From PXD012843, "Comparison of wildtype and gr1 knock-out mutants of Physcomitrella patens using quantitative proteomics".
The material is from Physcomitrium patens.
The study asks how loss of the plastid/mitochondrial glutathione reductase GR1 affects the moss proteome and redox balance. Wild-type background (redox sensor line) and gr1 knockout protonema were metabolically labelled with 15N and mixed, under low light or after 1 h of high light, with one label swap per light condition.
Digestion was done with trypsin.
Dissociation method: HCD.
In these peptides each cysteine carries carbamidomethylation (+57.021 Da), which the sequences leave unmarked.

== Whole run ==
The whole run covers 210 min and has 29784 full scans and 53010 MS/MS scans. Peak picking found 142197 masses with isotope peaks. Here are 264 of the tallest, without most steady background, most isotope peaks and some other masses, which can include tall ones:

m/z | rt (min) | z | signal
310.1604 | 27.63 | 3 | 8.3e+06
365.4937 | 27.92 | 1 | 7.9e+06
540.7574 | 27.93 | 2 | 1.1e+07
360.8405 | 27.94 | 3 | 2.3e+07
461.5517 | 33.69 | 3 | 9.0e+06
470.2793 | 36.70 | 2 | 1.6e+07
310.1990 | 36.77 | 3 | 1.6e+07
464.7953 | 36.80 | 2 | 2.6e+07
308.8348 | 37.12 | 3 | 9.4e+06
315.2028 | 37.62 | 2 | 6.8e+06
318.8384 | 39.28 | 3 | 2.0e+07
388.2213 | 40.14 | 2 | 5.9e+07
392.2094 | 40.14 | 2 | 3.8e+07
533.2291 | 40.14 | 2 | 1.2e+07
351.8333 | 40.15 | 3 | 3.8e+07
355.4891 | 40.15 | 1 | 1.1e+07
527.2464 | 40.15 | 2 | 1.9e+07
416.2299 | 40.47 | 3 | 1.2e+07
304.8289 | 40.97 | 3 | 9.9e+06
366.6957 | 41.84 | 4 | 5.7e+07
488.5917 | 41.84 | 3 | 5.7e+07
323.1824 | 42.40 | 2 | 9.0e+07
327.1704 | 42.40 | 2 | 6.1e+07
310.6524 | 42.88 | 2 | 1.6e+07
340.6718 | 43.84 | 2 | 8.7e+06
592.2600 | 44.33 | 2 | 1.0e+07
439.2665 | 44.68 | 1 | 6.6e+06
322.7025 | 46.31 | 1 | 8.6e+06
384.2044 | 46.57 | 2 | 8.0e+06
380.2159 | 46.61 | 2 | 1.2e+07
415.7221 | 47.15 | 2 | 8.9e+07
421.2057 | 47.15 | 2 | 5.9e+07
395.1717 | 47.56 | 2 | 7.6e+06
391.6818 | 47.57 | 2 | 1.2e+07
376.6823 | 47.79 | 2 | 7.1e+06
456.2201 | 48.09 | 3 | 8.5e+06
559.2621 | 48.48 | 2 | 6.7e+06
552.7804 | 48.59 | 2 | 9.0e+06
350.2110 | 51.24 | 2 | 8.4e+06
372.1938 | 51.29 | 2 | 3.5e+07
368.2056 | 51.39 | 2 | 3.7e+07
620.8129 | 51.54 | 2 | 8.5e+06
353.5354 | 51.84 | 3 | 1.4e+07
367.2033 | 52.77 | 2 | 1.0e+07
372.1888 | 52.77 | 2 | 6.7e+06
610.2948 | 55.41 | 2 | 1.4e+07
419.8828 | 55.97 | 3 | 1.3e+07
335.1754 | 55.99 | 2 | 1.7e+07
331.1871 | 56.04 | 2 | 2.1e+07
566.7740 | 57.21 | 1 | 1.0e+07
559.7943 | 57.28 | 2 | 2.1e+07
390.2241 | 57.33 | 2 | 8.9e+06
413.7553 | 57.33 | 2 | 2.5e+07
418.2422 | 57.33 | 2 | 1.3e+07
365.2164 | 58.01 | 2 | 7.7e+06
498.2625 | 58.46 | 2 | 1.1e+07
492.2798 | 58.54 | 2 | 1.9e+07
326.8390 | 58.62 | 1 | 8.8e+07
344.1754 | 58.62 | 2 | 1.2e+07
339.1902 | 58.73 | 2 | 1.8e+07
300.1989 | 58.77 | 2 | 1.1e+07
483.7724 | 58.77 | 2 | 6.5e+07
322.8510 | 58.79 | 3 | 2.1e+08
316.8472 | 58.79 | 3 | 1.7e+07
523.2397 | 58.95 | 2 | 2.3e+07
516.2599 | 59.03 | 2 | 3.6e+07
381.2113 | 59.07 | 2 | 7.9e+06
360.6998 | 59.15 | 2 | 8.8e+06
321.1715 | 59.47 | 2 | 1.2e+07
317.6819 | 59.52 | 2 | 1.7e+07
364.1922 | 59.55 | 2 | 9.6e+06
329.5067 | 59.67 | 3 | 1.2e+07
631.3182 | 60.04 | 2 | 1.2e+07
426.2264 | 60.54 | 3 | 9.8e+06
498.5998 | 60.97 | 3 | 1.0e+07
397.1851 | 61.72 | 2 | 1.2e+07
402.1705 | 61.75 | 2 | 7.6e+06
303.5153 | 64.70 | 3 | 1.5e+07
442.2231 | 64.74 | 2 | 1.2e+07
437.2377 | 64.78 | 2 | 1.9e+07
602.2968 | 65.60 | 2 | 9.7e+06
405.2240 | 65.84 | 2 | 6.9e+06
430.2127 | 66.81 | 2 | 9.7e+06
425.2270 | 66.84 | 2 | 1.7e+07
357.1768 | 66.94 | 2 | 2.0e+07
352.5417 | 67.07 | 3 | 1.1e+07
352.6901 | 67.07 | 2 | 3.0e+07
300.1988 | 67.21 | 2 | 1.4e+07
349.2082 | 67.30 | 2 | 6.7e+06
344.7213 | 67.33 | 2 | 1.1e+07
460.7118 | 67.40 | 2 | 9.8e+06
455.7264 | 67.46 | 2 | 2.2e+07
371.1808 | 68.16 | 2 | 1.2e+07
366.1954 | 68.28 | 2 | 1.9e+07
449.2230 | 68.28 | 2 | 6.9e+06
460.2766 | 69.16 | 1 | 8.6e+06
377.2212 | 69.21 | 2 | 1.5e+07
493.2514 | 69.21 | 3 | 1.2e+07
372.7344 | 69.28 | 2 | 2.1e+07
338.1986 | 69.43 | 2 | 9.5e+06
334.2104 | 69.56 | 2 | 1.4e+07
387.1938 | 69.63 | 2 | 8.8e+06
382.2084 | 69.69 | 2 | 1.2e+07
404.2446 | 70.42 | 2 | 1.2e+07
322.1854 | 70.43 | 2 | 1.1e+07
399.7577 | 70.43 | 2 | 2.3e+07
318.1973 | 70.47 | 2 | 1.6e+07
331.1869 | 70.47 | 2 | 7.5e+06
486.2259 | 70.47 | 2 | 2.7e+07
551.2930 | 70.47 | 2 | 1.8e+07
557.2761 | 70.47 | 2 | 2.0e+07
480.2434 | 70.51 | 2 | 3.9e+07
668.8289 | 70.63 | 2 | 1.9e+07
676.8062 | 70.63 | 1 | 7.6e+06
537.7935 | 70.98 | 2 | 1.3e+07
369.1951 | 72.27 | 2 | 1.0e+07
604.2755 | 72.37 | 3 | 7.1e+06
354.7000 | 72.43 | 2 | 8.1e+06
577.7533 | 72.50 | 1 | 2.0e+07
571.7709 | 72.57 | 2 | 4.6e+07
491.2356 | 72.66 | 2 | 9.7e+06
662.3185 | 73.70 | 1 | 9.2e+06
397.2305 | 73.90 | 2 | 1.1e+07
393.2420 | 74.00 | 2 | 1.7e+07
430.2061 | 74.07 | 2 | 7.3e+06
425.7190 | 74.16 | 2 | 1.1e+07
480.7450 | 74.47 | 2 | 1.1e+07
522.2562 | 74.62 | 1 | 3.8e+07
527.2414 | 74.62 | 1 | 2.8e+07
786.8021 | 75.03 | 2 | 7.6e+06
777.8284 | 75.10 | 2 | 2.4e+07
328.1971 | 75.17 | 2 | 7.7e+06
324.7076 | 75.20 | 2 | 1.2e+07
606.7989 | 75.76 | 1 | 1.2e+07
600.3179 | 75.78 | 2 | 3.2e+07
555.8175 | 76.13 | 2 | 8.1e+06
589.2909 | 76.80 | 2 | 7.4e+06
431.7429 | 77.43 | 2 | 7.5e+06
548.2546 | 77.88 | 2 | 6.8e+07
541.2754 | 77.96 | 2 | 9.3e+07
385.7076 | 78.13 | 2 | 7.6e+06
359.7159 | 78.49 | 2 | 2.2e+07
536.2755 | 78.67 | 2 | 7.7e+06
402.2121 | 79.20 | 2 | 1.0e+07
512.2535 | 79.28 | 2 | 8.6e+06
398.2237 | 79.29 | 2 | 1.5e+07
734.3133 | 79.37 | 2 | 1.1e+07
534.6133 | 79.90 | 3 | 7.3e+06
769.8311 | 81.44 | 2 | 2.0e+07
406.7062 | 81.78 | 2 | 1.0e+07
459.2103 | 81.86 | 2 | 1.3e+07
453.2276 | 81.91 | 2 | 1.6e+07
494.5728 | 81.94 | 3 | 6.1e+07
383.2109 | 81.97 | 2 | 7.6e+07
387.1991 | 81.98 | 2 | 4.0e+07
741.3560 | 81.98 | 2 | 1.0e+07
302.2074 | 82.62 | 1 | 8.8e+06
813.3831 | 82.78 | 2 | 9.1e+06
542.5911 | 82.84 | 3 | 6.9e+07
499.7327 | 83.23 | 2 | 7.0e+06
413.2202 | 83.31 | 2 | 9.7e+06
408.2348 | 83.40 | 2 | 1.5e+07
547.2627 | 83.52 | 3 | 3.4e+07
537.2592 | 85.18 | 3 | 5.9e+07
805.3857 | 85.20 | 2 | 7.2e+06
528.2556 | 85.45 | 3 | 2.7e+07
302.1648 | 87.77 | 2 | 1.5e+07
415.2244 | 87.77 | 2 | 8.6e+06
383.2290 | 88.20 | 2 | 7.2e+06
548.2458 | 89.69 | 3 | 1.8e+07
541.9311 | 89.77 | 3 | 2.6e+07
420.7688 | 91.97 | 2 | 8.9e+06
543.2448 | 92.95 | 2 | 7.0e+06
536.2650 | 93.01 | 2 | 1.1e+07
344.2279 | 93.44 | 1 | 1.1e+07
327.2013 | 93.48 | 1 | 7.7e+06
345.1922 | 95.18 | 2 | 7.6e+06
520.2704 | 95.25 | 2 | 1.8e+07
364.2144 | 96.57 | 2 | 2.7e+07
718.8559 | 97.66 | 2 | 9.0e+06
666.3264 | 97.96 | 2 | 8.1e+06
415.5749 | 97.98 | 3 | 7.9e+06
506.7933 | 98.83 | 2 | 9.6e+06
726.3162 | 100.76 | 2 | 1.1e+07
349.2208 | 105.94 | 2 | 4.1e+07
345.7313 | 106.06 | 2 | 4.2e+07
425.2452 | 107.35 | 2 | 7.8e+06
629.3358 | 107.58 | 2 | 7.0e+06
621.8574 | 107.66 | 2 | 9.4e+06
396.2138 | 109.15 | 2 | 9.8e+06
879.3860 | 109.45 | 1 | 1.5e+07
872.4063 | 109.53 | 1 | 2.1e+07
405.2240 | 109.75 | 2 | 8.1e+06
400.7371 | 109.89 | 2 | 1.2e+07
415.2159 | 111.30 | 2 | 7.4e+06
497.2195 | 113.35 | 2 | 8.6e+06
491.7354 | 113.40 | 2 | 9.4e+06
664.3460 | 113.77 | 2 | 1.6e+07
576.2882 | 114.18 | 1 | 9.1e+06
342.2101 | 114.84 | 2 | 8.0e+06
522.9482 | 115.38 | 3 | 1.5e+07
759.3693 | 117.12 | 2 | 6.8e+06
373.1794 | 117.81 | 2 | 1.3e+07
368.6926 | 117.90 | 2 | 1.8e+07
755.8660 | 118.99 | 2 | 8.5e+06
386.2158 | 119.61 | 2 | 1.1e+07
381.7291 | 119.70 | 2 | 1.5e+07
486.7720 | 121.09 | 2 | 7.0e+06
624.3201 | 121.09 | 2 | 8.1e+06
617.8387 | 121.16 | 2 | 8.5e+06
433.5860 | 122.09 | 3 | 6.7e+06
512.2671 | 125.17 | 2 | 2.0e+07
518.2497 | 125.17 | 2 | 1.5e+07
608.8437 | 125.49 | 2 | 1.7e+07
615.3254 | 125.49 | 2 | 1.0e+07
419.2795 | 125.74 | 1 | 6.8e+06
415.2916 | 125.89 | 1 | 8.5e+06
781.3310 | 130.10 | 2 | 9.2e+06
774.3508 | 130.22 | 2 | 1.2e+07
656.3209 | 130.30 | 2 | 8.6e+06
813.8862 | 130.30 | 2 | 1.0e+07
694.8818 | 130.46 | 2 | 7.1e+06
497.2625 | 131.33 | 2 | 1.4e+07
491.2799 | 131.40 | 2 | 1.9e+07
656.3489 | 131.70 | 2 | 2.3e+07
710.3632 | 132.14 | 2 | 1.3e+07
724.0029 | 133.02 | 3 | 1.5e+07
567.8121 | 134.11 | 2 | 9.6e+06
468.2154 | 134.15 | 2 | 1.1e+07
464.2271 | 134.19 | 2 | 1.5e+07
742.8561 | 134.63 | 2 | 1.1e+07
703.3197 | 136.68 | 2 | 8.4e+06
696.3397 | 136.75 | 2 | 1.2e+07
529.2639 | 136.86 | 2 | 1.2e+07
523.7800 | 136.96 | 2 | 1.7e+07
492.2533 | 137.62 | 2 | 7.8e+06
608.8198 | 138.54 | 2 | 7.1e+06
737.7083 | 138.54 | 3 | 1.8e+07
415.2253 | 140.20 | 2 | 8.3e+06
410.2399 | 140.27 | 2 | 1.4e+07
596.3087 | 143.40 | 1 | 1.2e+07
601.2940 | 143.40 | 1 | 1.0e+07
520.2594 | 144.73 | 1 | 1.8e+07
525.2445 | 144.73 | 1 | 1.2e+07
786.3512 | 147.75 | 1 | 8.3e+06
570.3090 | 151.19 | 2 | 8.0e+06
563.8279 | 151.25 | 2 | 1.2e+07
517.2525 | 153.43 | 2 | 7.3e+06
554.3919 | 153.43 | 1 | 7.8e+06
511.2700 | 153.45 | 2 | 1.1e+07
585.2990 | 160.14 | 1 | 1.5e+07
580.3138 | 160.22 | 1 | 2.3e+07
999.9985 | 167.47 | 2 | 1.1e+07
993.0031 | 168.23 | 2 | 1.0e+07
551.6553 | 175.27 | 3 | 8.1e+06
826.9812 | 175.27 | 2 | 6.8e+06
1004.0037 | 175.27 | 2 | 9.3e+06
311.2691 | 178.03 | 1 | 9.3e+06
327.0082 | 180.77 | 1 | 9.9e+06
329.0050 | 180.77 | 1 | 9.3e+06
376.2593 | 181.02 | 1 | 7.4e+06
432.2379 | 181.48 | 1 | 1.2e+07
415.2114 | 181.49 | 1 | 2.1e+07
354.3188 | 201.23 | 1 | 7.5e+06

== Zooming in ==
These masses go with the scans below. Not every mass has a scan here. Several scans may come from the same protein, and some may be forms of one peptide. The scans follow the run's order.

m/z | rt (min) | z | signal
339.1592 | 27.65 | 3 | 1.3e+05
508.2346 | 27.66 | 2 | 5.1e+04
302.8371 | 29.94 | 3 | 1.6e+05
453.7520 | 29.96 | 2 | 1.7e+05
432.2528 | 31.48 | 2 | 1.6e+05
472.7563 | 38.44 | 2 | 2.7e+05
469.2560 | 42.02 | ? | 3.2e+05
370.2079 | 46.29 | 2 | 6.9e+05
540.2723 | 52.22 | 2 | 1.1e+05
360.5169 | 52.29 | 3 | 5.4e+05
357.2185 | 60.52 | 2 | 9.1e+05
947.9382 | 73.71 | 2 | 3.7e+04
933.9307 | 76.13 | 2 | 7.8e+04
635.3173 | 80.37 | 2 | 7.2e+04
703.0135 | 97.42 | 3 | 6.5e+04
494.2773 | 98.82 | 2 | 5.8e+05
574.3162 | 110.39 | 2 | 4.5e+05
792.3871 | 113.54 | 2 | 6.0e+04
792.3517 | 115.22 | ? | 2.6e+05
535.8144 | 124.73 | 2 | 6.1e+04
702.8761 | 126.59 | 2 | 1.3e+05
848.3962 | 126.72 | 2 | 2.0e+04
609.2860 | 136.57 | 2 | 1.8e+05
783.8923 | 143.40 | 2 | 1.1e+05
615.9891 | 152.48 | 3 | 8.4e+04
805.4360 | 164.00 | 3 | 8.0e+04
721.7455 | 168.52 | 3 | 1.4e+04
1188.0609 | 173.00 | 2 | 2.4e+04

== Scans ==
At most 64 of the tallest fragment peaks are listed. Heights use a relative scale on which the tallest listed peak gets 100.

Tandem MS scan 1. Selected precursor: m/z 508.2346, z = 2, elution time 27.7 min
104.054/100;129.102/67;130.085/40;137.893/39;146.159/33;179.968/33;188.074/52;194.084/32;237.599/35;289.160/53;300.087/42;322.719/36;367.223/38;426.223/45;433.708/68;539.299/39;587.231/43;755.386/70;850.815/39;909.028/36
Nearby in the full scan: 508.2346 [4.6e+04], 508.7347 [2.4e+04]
Peaks accounted for: imm. M 104.054, y2 289.160, y3 426.223, y7-H2O^2 433.708, y4 539.299, y6 755.386
Top hit: MEDTLHNR (0.98)

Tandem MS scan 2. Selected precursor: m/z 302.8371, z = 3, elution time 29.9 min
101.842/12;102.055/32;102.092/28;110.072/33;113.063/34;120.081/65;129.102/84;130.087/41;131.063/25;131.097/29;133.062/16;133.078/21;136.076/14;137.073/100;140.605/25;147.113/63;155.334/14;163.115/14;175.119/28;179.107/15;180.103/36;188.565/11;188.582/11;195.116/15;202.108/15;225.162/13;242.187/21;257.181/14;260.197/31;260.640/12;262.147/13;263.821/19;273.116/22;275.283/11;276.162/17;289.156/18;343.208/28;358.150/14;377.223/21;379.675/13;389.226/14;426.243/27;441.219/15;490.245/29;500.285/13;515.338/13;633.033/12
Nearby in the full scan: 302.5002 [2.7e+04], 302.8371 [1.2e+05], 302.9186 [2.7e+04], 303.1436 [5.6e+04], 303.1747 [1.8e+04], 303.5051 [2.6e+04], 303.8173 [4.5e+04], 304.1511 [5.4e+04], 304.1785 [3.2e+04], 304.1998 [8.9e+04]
Peaks accounted for: imm. E 102.055, y1-H2O 129.102, y1-NH3 130.087, y1 147.113, b3^2 195.116, b2-NH3 225.162, b2 242.187, y2 260.197, b3 389.226
Top hit: KLM(+15.99)EEIK (0.90)

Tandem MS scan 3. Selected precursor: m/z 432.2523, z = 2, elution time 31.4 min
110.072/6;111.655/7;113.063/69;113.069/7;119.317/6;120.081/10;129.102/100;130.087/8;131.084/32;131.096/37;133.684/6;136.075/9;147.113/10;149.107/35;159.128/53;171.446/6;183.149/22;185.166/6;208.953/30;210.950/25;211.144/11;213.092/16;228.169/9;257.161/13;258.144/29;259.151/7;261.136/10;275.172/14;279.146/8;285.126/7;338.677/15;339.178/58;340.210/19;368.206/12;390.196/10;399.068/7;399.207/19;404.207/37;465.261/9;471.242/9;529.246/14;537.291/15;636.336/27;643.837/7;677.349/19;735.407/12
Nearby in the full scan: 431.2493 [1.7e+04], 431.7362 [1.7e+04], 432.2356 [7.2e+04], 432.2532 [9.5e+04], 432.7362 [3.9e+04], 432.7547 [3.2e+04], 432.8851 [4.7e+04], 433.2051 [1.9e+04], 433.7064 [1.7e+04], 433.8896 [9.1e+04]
Peaks accounted for: imm. F 120.081, y1-H2O 129.102, y1-NH3 130.087, y1 147.113, b2-NH3 211.144, b2 228.169, y2-H2O 257.161, y2-NH3 258.144, y2 275.172, y6^2 368.206, y3 390.196, y5 636.336, y6 735.407
Top hit: KVVFDQK (0.98)

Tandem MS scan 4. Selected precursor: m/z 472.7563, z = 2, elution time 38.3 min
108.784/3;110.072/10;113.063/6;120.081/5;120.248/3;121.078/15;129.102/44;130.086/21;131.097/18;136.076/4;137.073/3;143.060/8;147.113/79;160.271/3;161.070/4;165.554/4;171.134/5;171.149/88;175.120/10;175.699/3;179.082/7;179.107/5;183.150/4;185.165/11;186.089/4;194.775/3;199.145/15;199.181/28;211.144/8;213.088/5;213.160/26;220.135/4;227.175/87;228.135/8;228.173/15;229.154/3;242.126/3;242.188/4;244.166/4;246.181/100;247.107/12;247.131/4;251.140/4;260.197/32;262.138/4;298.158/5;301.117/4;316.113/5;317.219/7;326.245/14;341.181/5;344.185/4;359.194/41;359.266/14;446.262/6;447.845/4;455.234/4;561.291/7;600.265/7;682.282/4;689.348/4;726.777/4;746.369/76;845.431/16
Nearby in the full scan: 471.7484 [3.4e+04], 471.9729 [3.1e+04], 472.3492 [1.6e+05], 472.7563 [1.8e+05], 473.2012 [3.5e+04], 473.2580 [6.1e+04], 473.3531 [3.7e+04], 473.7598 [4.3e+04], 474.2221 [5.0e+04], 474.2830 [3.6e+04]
Peaks accounted for: y1-H2O 129.102, y1-NH3 130.086, y1 147.113, a2 171.149, int. GQ 186.089, b2 199.145, a3 228.173, y2-NH3 229.154, y2 246.181, int. GQD 301.117, int. DEA 316.113, y3 317.219, y4 446.262, y5 561.291, y6 689.348, y7 746.369, y8 845.431
Top hit: VVGQDEAVK (0.99)

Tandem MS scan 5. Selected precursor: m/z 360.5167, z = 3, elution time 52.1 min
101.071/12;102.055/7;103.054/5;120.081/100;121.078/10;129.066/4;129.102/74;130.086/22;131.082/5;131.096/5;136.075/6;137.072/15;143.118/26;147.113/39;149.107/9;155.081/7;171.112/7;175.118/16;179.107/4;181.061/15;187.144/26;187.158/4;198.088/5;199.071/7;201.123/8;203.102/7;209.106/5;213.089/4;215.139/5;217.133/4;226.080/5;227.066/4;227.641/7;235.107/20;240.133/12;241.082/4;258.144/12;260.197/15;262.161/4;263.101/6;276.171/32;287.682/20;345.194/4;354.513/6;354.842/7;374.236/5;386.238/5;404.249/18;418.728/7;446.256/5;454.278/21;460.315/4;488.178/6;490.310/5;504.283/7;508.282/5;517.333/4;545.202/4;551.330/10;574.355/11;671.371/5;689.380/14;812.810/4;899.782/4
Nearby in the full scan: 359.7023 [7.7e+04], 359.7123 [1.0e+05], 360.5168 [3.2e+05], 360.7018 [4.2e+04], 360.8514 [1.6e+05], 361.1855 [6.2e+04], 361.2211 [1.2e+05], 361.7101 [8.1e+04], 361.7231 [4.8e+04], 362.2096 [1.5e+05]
Peaks accounted for: a1 101.071, imm. E 102.055, imm. F 120.081, y1-H2O 129.102, y1-NH3 130.086, y1 147.113, b2-H2O 226.080, b2-NH3 227.066, y2-H2O 258.144, y5^2 287.682, y6^2 345.194, p-H2O^3 354.513, p-NH3^3 354.842, y3-H2O 386.238, y3 404.249, y7^2 418.728, b4-H2O 488.178, y4 517.333, b5-H2O 545.202, y5 574.355, y6-H2O 671.371, y6 689.380
Top hit: QDFDGLKEK (0.99)

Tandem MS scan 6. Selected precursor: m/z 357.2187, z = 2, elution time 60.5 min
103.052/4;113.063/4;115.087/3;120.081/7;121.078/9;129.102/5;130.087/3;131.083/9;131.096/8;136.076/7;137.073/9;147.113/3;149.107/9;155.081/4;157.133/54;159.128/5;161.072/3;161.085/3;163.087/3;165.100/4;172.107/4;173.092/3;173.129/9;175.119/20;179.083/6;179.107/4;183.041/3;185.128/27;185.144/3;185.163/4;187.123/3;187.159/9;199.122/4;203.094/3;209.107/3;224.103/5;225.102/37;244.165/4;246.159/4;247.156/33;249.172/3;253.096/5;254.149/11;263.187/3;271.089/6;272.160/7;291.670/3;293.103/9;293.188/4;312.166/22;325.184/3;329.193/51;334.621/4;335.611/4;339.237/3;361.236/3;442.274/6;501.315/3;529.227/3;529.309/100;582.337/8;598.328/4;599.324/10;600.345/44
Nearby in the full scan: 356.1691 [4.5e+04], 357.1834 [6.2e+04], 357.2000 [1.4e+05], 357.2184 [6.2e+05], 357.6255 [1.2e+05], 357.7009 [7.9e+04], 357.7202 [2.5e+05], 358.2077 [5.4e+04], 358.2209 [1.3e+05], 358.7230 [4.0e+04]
Peaks accounted for: int. PG 155.081, a2 157.133, y1 175.119, b2 185.128, a3 244.165, b3-H2O 254.149, b3 272.160, y6-H2O^2 291.670, y3-NH3 312.166, y3 329.193, y4 442.274, y5 529.309, y6-H2O 582.337, y6 600.345
Top hit: LASLPGR (0.99)

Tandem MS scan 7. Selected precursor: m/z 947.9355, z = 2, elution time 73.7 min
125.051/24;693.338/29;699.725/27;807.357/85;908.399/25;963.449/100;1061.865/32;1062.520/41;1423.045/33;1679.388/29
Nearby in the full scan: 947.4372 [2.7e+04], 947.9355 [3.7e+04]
Peaks accounted for: y10 807.357, y12 963.449, y13 1062.520
Top hit: MVGENTEAVGVGGGSGSSGNK picked at isotope +1 (0.60)

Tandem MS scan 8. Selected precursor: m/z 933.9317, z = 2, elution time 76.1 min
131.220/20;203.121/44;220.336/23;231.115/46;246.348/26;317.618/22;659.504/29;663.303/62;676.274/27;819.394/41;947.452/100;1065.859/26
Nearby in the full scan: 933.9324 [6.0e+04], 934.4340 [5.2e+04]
Peaks accounted for: a2 203.121, b2 231.115, y8 663.303, y10 819.394, y12 947.452
Top hit: MVGESTESVGAGVGGGSSGNK (0.60)

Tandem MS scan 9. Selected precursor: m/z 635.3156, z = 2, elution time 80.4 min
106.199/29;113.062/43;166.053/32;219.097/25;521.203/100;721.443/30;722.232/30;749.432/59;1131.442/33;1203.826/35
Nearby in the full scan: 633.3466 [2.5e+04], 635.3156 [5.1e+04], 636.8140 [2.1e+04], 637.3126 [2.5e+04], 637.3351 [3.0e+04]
Peaks accounted for: y1 166.053, y5 521.203, b7 749.432
Top hit: EGRPIPVPNSGM(+15.99) (0.60)

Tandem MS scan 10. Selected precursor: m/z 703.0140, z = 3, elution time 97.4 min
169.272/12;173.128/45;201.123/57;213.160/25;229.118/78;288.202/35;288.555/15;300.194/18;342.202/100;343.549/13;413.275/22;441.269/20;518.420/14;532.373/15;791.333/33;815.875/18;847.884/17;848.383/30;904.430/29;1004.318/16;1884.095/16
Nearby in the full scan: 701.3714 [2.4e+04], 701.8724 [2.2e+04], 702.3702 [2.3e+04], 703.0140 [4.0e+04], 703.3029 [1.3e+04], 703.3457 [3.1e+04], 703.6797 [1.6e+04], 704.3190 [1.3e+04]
Peaks accounted for: a2 173.128, b2 201.123, int. IV 213.160, int. DL 229.118, y2 288.202, b3 300.194, b4 413.275, y13^2 791.333, y14^2 847.884, y14^2 isotope 848.383, y15^2 904.430
Top hit: SIVILGDKDKEDM(+15.99)DEDLR (0.90)

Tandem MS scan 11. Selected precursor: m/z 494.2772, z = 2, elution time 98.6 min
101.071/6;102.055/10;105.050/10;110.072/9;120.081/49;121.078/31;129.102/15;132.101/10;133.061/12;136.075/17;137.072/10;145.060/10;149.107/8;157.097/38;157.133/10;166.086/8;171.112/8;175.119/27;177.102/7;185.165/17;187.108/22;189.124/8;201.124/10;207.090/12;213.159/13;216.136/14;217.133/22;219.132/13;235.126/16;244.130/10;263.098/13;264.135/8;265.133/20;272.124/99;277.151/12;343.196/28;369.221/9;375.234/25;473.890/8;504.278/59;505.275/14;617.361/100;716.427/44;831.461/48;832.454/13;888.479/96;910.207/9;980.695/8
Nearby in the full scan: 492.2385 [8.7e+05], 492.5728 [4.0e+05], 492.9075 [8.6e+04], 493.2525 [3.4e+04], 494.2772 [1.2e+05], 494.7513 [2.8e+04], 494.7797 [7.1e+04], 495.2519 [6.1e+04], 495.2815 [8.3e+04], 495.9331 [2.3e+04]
Peaks accounted for: imm. E 102.055, a2 129.102, b2 157.097, y1 175.119, int. VI-CO 185.165, int. SI 201.124, int. VI 213.159, a3 244.130, b3 272.124, y3 375.234, y4 504.278, y5 617.361, y6 716.427, y7 831.461, y8 888.479
Top hit: VGDVIESIR (0.99)

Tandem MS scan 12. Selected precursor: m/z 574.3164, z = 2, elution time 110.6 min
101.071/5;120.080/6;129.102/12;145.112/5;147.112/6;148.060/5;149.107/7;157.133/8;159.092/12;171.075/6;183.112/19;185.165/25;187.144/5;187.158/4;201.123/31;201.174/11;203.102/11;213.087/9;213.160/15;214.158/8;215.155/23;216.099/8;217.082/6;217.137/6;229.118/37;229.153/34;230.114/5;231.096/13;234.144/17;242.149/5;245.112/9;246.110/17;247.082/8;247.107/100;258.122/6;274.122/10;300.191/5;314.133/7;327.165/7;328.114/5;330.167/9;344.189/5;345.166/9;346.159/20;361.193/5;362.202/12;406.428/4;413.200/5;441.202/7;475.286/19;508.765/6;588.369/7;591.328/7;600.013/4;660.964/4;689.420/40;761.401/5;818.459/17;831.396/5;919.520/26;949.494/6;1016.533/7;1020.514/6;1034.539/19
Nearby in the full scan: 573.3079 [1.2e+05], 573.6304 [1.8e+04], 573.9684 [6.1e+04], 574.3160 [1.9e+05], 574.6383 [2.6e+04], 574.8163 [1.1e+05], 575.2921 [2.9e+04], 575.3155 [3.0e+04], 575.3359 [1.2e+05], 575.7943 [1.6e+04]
Peaks accounted for: imm. Q 101.071, y1-H2O 129.102, y1 147.112, a2 201.123, b2 229.118, y2 234.144, b3 330.167, y3-H2O 344.189, y3 362.202, b4-H2O 441.202, y4 475.286, y9-H2O^2 508.765, y5 588.369, y6 689.420, y7 818.459, y8 919.520, y9-H2O 1016.533, y9 1034.539
Top hit: LDTETLLQSK (0.99)

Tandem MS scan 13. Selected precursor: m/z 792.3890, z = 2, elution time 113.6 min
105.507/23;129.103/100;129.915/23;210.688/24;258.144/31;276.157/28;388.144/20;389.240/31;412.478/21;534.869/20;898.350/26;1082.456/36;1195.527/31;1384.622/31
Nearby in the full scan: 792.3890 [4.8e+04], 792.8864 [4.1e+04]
Peaks accounted for: y1-H2O 129.103, y2-H2O 258.144, y2 276.157, y3 389.240, b10 1082.456, b11 1195.527, y12 1384.622
Top hit: KAADFSTDDMILEK (0.90)

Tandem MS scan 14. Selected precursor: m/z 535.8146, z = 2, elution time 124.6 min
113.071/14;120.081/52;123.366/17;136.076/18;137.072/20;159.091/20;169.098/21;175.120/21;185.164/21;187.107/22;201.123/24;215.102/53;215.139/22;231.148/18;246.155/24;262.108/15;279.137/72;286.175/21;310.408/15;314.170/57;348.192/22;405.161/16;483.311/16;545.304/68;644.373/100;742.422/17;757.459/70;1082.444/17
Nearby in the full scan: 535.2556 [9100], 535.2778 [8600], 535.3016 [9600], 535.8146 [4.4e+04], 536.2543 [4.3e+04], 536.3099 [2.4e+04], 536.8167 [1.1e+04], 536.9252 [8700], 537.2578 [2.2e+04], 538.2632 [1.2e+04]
Peaks accounted for: y1 175.120, a2 187.107, b2 215.102, y2 246.155, a3 286.175, b3 314.170, y5 545.304, y6 644.373, y7 757.459
Top hit: VDVIVGIEAR (0.99)

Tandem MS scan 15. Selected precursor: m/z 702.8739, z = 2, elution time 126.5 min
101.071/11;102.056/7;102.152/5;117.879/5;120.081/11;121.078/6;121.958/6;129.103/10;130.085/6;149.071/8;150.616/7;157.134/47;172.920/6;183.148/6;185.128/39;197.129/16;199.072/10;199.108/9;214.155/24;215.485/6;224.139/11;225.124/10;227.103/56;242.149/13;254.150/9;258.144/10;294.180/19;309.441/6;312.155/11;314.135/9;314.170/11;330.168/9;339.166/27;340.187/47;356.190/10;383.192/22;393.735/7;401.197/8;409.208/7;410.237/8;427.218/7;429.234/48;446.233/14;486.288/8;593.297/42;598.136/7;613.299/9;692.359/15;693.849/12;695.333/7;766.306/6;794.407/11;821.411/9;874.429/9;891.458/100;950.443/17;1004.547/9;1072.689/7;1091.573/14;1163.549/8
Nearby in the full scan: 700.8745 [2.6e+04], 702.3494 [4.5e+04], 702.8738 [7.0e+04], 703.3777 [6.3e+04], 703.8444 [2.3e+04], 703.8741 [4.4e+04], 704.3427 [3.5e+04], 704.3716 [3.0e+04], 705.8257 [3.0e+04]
Peaks accounted for: imm. Q 101.071, imm. E 102.056, y1-H2O 129.103, y1-NH3 130.085, a2 157.134, b2 185.128, y2-NH3 258.144, int. LES-H2O 312.155, b3 314.170, int. LES 330.168, int. PLE 340.187, b4-H2O 383.192, b4 401.197, int. ESLP 427.218, y7^2 446.233, y6 794.407, y7-NH3 874.429, y7 891.458, y8 1004.547, y9 1091.573
Top hit: ALESLPLENYQK (0.90)
Probably co-isolated: QLNVEEVPSDFK/2 at m/z 702.85, with b2 242.149, y2 294.180, b3 356.190, y3 409.208, y5 593.297, y6 692.359, y8 950.443

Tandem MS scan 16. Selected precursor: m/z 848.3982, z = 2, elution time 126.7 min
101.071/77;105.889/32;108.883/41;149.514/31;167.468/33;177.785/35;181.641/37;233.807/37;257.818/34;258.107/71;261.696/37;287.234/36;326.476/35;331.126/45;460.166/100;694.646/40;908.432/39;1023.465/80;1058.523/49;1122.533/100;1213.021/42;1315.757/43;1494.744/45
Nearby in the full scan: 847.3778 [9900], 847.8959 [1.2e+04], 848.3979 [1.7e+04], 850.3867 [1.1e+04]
Peaks accounted for: imm. Q 101.071, b3 331.126, b4 460.166, y8 908.432, y9 1023.465, y10 1122.533
Top hit: SDQEIVDATM(+15.99)EELAK picked at isotope +1 (0.90)

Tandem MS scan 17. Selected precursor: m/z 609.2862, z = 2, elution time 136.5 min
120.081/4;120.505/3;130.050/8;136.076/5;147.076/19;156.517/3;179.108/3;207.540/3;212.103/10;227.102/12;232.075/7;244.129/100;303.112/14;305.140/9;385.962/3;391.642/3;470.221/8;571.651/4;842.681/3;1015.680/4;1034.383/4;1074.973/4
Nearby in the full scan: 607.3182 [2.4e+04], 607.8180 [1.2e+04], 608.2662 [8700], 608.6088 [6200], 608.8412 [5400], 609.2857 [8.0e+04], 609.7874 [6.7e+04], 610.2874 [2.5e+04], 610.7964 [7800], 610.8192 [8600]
Peaks accounted for: imm. F 120.081, y1-NH3 130.050, y1 147.076, y2-NH3 227.102, b2 232.075, y2 244.129, b3 303.112, y4 470.221
Top hit: ACALAGGFPEPQ (0.90)

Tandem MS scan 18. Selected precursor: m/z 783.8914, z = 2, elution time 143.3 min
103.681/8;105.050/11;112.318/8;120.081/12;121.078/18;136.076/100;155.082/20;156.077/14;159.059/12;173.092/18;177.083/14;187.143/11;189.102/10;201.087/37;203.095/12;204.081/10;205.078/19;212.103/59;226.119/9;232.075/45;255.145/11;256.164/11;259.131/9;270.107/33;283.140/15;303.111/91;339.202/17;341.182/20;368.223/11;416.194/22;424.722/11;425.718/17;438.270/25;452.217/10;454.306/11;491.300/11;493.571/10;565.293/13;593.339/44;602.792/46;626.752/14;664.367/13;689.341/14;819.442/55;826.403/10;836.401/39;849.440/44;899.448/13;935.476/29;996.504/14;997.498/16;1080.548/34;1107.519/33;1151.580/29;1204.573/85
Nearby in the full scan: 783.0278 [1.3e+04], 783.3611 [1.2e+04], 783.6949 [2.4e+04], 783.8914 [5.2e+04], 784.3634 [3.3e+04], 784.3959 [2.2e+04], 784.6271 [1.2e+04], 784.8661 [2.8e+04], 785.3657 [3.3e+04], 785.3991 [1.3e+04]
Compared with scan 17, the neutral mass is about 349.21 Da heavier. Shared peaks include scan 17's b2 and b3. Moved by the same mass: scan 17's y2 to 593.339 (y5 here), y4 to 819.442 (y7 here).
Peaks accounted for: imm. F 120.081, y1 156.077, a2 204.081, b2 232.075, y2 255.145, int. ALA 256.164, b3 303.111, int. PQI 339.202, y3 368.223, b4 416.194, int. PQIV 438.270, int. PEPQI 565.293, y5 593.339, int. PEPQIV 664.367, y7 819.442, y10 1080.548, y11 1151.580
Top hit: ACALAGGFPEPQIVH (0.99)

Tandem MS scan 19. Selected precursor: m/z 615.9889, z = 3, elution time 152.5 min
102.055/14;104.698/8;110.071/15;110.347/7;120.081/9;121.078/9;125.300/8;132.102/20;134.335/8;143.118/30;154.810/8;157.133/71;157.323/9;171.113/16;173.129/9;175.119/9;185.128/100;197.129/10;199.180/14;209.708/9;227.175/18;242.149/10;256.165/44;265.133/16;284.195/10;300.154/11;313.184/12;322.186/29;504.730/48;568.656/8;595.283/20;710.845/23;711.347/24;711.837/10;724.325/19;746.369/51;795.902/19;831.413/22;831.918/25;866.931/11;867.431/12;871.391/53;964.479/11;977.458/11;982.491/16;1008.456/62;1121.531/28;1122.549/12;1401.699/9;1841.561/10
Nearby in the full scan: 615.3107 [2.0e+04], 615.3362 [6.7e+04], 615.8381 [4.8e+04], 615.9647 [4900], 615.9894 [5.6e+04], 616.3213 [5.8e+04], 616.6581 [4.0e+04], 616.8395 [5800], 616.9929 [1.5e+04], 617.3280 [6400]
Peaks accounted for: imm. E 102.055, imm. H 110.071, imm. F 120.081, int. AV-CO 143.118, a2 157.133, int. AV 171.113, y1 175.119, b2 185.128, int. LL-CO 199.180, int. LL 227.175, int. AAV 242.149, b3 256.165, int. GEL 300.154, int. AAVA 313.184, y2 322.186, y8^2 504.730, y5 595.283, y12^2 710.845, y12^2 isotope 711.347, y6 724.325, y13^2 746.369, y14^2 795.902, y15^2 831.413, y15^2 isotope 831.918, y16^2 866.931, y16^2 isotope 867.431, y7 871.391, y8 1008.456, y9 1121.531
Top hit: IAAVAGELLHFEGSEFR (0.99)

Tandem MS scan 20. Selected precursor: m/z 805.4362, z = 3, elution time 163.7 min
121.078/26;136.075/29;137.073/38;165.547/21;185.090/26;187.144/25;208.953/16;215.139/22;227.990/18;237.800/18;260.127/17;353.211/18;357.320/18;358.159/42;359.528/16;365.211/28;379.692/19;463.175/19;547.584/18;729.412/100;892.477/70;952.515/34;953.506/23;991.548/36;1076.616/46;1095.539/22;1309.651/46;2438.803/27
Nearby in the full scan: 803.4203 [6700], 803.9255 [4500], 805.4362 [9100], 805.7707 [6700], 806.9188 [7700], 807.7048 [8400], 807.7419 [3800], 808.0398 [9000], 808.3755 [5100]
Peaks accounted for: no ion series assigned
Top hit: unassigned

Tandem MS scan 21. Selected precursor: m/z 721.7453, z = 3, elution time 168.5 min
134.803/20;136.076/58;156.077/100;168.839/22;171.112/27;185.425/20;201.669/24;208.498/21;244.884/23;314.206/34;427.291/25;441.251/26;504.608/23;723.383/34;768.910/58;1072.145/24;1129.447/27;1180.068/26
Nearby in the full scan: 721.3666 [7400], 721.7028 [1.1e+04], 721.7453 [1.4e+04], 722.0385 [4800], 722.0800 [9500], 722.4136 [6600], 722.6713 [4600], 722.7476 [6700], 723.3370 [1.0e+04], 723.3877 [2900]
Peaks accounted for: y1 156.077, b3 314.206, b4 427.291, y15^2 768.910
Top hit: SIILLSPPGLAPHEADALVLH (0.60)

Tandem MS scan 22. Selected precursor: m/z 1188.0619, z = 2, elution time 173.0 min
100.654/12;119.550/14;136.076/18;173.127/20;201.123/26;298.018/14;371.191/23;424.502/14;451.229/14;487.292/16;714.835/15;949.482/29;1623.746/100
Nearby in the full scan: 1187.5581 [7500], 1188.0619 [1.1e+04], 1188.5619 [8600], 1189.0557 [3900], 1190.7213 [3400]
Peaks accounted for: imm. Y 136.076, a2 173.127, b2 201.123, b4-H2O 371.191, y4 487.292, y7 949.482, y13 1623.746
Top hit: SISTYAQPGEEFDFWELQAR picked at isotope +1 (0.60)

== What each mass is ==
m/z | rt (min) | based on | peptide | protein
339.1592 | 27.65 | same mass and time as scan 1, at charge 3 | MEDTLHNR | Clp R domain-containing protein (A0A2K1J932)
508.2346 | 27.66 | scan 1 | MEDTLHNR | Clp R domain-containing protein (A0A2K1J932)
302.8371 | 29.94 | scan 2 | KLM(+15.99)EEIK | Clp R domain-containing protein (A0A2K1J932)
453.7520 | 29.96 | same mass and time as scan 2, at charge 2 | KLM(+15.99)EEIK | Clp R domain-containing protein (A0A2K1J932)
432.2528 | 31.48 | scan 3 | KVVFDQK | BTB domain-containing protein (A0A2K1L7S7)
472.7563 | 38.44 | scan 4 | VVGQDEAVK | a variant or close relative of Clp R domain-containing protein (A0A2K1J932)
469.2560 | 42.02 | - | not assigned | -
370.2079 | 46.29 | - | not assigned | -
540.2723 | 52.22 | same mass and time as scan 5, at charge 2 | QDFDGLKEK | NAD-dependent epimerase/dehydratase domain-containing protein (A9SEW4)
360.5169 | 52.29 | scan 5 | QDFDGLKEK | NAD-dependent epimerase/dehydratase domain-containing protein (A9SEW4)
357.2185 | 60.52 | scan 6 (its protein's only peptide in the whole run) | LASLPGR | Uncharacterized protein (A9SWT3) (rests on one peptide)
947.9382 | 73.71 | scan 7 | MVGENTEAVGVGGGSGSSGNK picked at isotope +1 (uncertain) | a variant or close relative of Clp R domain-containing protein (A0A2K1J932), if the peptide is right
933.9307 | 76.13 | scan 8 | MVGESTESVGAGVGGGSSGNK (uncertain) | a variant or close relative of Clp R domain-containing protein (A0A2K1J932), if the peptide is right
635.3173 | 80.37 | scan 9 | EGRPIPVPNSGM(+15.99) (uncertain) | NAD-dependent epimerase/dehydratase domain-containing protein (A9SEW4), if the peptide is right
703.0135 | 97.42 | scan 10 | SIVILGDKDKEDM(+15.99)DEDLR | CASTOR/POLLUX/SYM8 ion channel conserved domain-containing protein (A0A2K1KGJ5)
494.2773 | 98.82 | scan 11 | VGDVIESIR | peptidylprolyl isomerase (A0A7I4ELL7)
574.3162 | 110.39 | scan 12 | LDTETLLQSK | NAD-dependent epimerase/dehydratase domain-containing protein (A9SEW4)
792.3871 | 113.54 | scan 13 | KAADFSTDDMILEK | NAD-dependent epimerase/dehydratase domain-containing protein (A9SEW4)
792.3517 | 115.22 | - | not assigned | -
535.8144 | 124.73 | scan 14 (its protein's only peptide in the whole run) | VDVIVGIEAR | adenine phosphoribosyltransferase (Q45RT2) (rests on one peptide)
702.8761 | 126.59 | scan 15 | ALESLPLENYQK | CASTOR/POLLUX/SYM8 ion channel conserved domain-containing protein (A0A2K1KGJ5)
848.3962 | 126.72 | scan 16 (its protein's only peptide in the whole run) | SDQEIVDATM(+15.99)EELAK picked at isotope +1 | Phytoene dehydrogenase (A0A2K1IRR3) (rests on one peptide)
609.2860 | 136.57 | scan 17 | ACALAGGFPEPQ | NAD-dependent epimerase/dehydratase domain-containing protein (A9SEW4)
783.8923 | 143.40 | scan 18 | ACALAGGFPEPQIVH | NAD-dependent epimerase/dehydratase domain-containing protein (A9SEW4)
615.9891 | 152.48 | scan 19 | IAAVAGELLHFEGSEFR | CASTOR/POLLUX/SYM8 ion channel conserved domain-containing protein (A0A2K1KGJ5)
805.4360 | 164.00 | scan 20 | not assigned | -
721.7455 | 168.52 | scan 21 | SIILLSPPGLAPHEADALVLH (uncertain) | CASTOR/POLLUX/SYM8 ion channel conserved domain-containing protein (A0A2K1KGJ5), if the peptide is right
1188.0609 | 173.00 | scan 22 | SISTYAQPGEEFDFWELQAR picked at isotope +1 (uncertain) | CASTOR/POLLUX/SYM8 ion channel conserved domain-containing protein (A0A2K1KGJ5), if the peptide is right

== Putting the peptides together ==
- Scans 1, 2 and 4: 3 peptides of Clp R domain-containing protein (LOC112293422, A0A2K1J932) or of its close relatives. Scans 7 and 8 may belong here too.
- Scans 5, 12, 13, 17 and 18: 5 peptides of NAD-dependent epimerase/dehydratase domain-containing protein (LOC112275182, A9SEW4). These scans cover residues 155-163, 229-238, 325-339 and 398-411 of its 420 residues. Scan 9 may belong here too.
- Scans 10, 15 and 19: 3 peptides of CASTOR/POLLUX/SYM8 ion channel conserved domain-containing protein (LOC112283644, A0A2K1KGJ5). These scans cover residues 311-328, 476-492 and 648-659 of its 825 residues. Scans 21 and 22 may belong here too.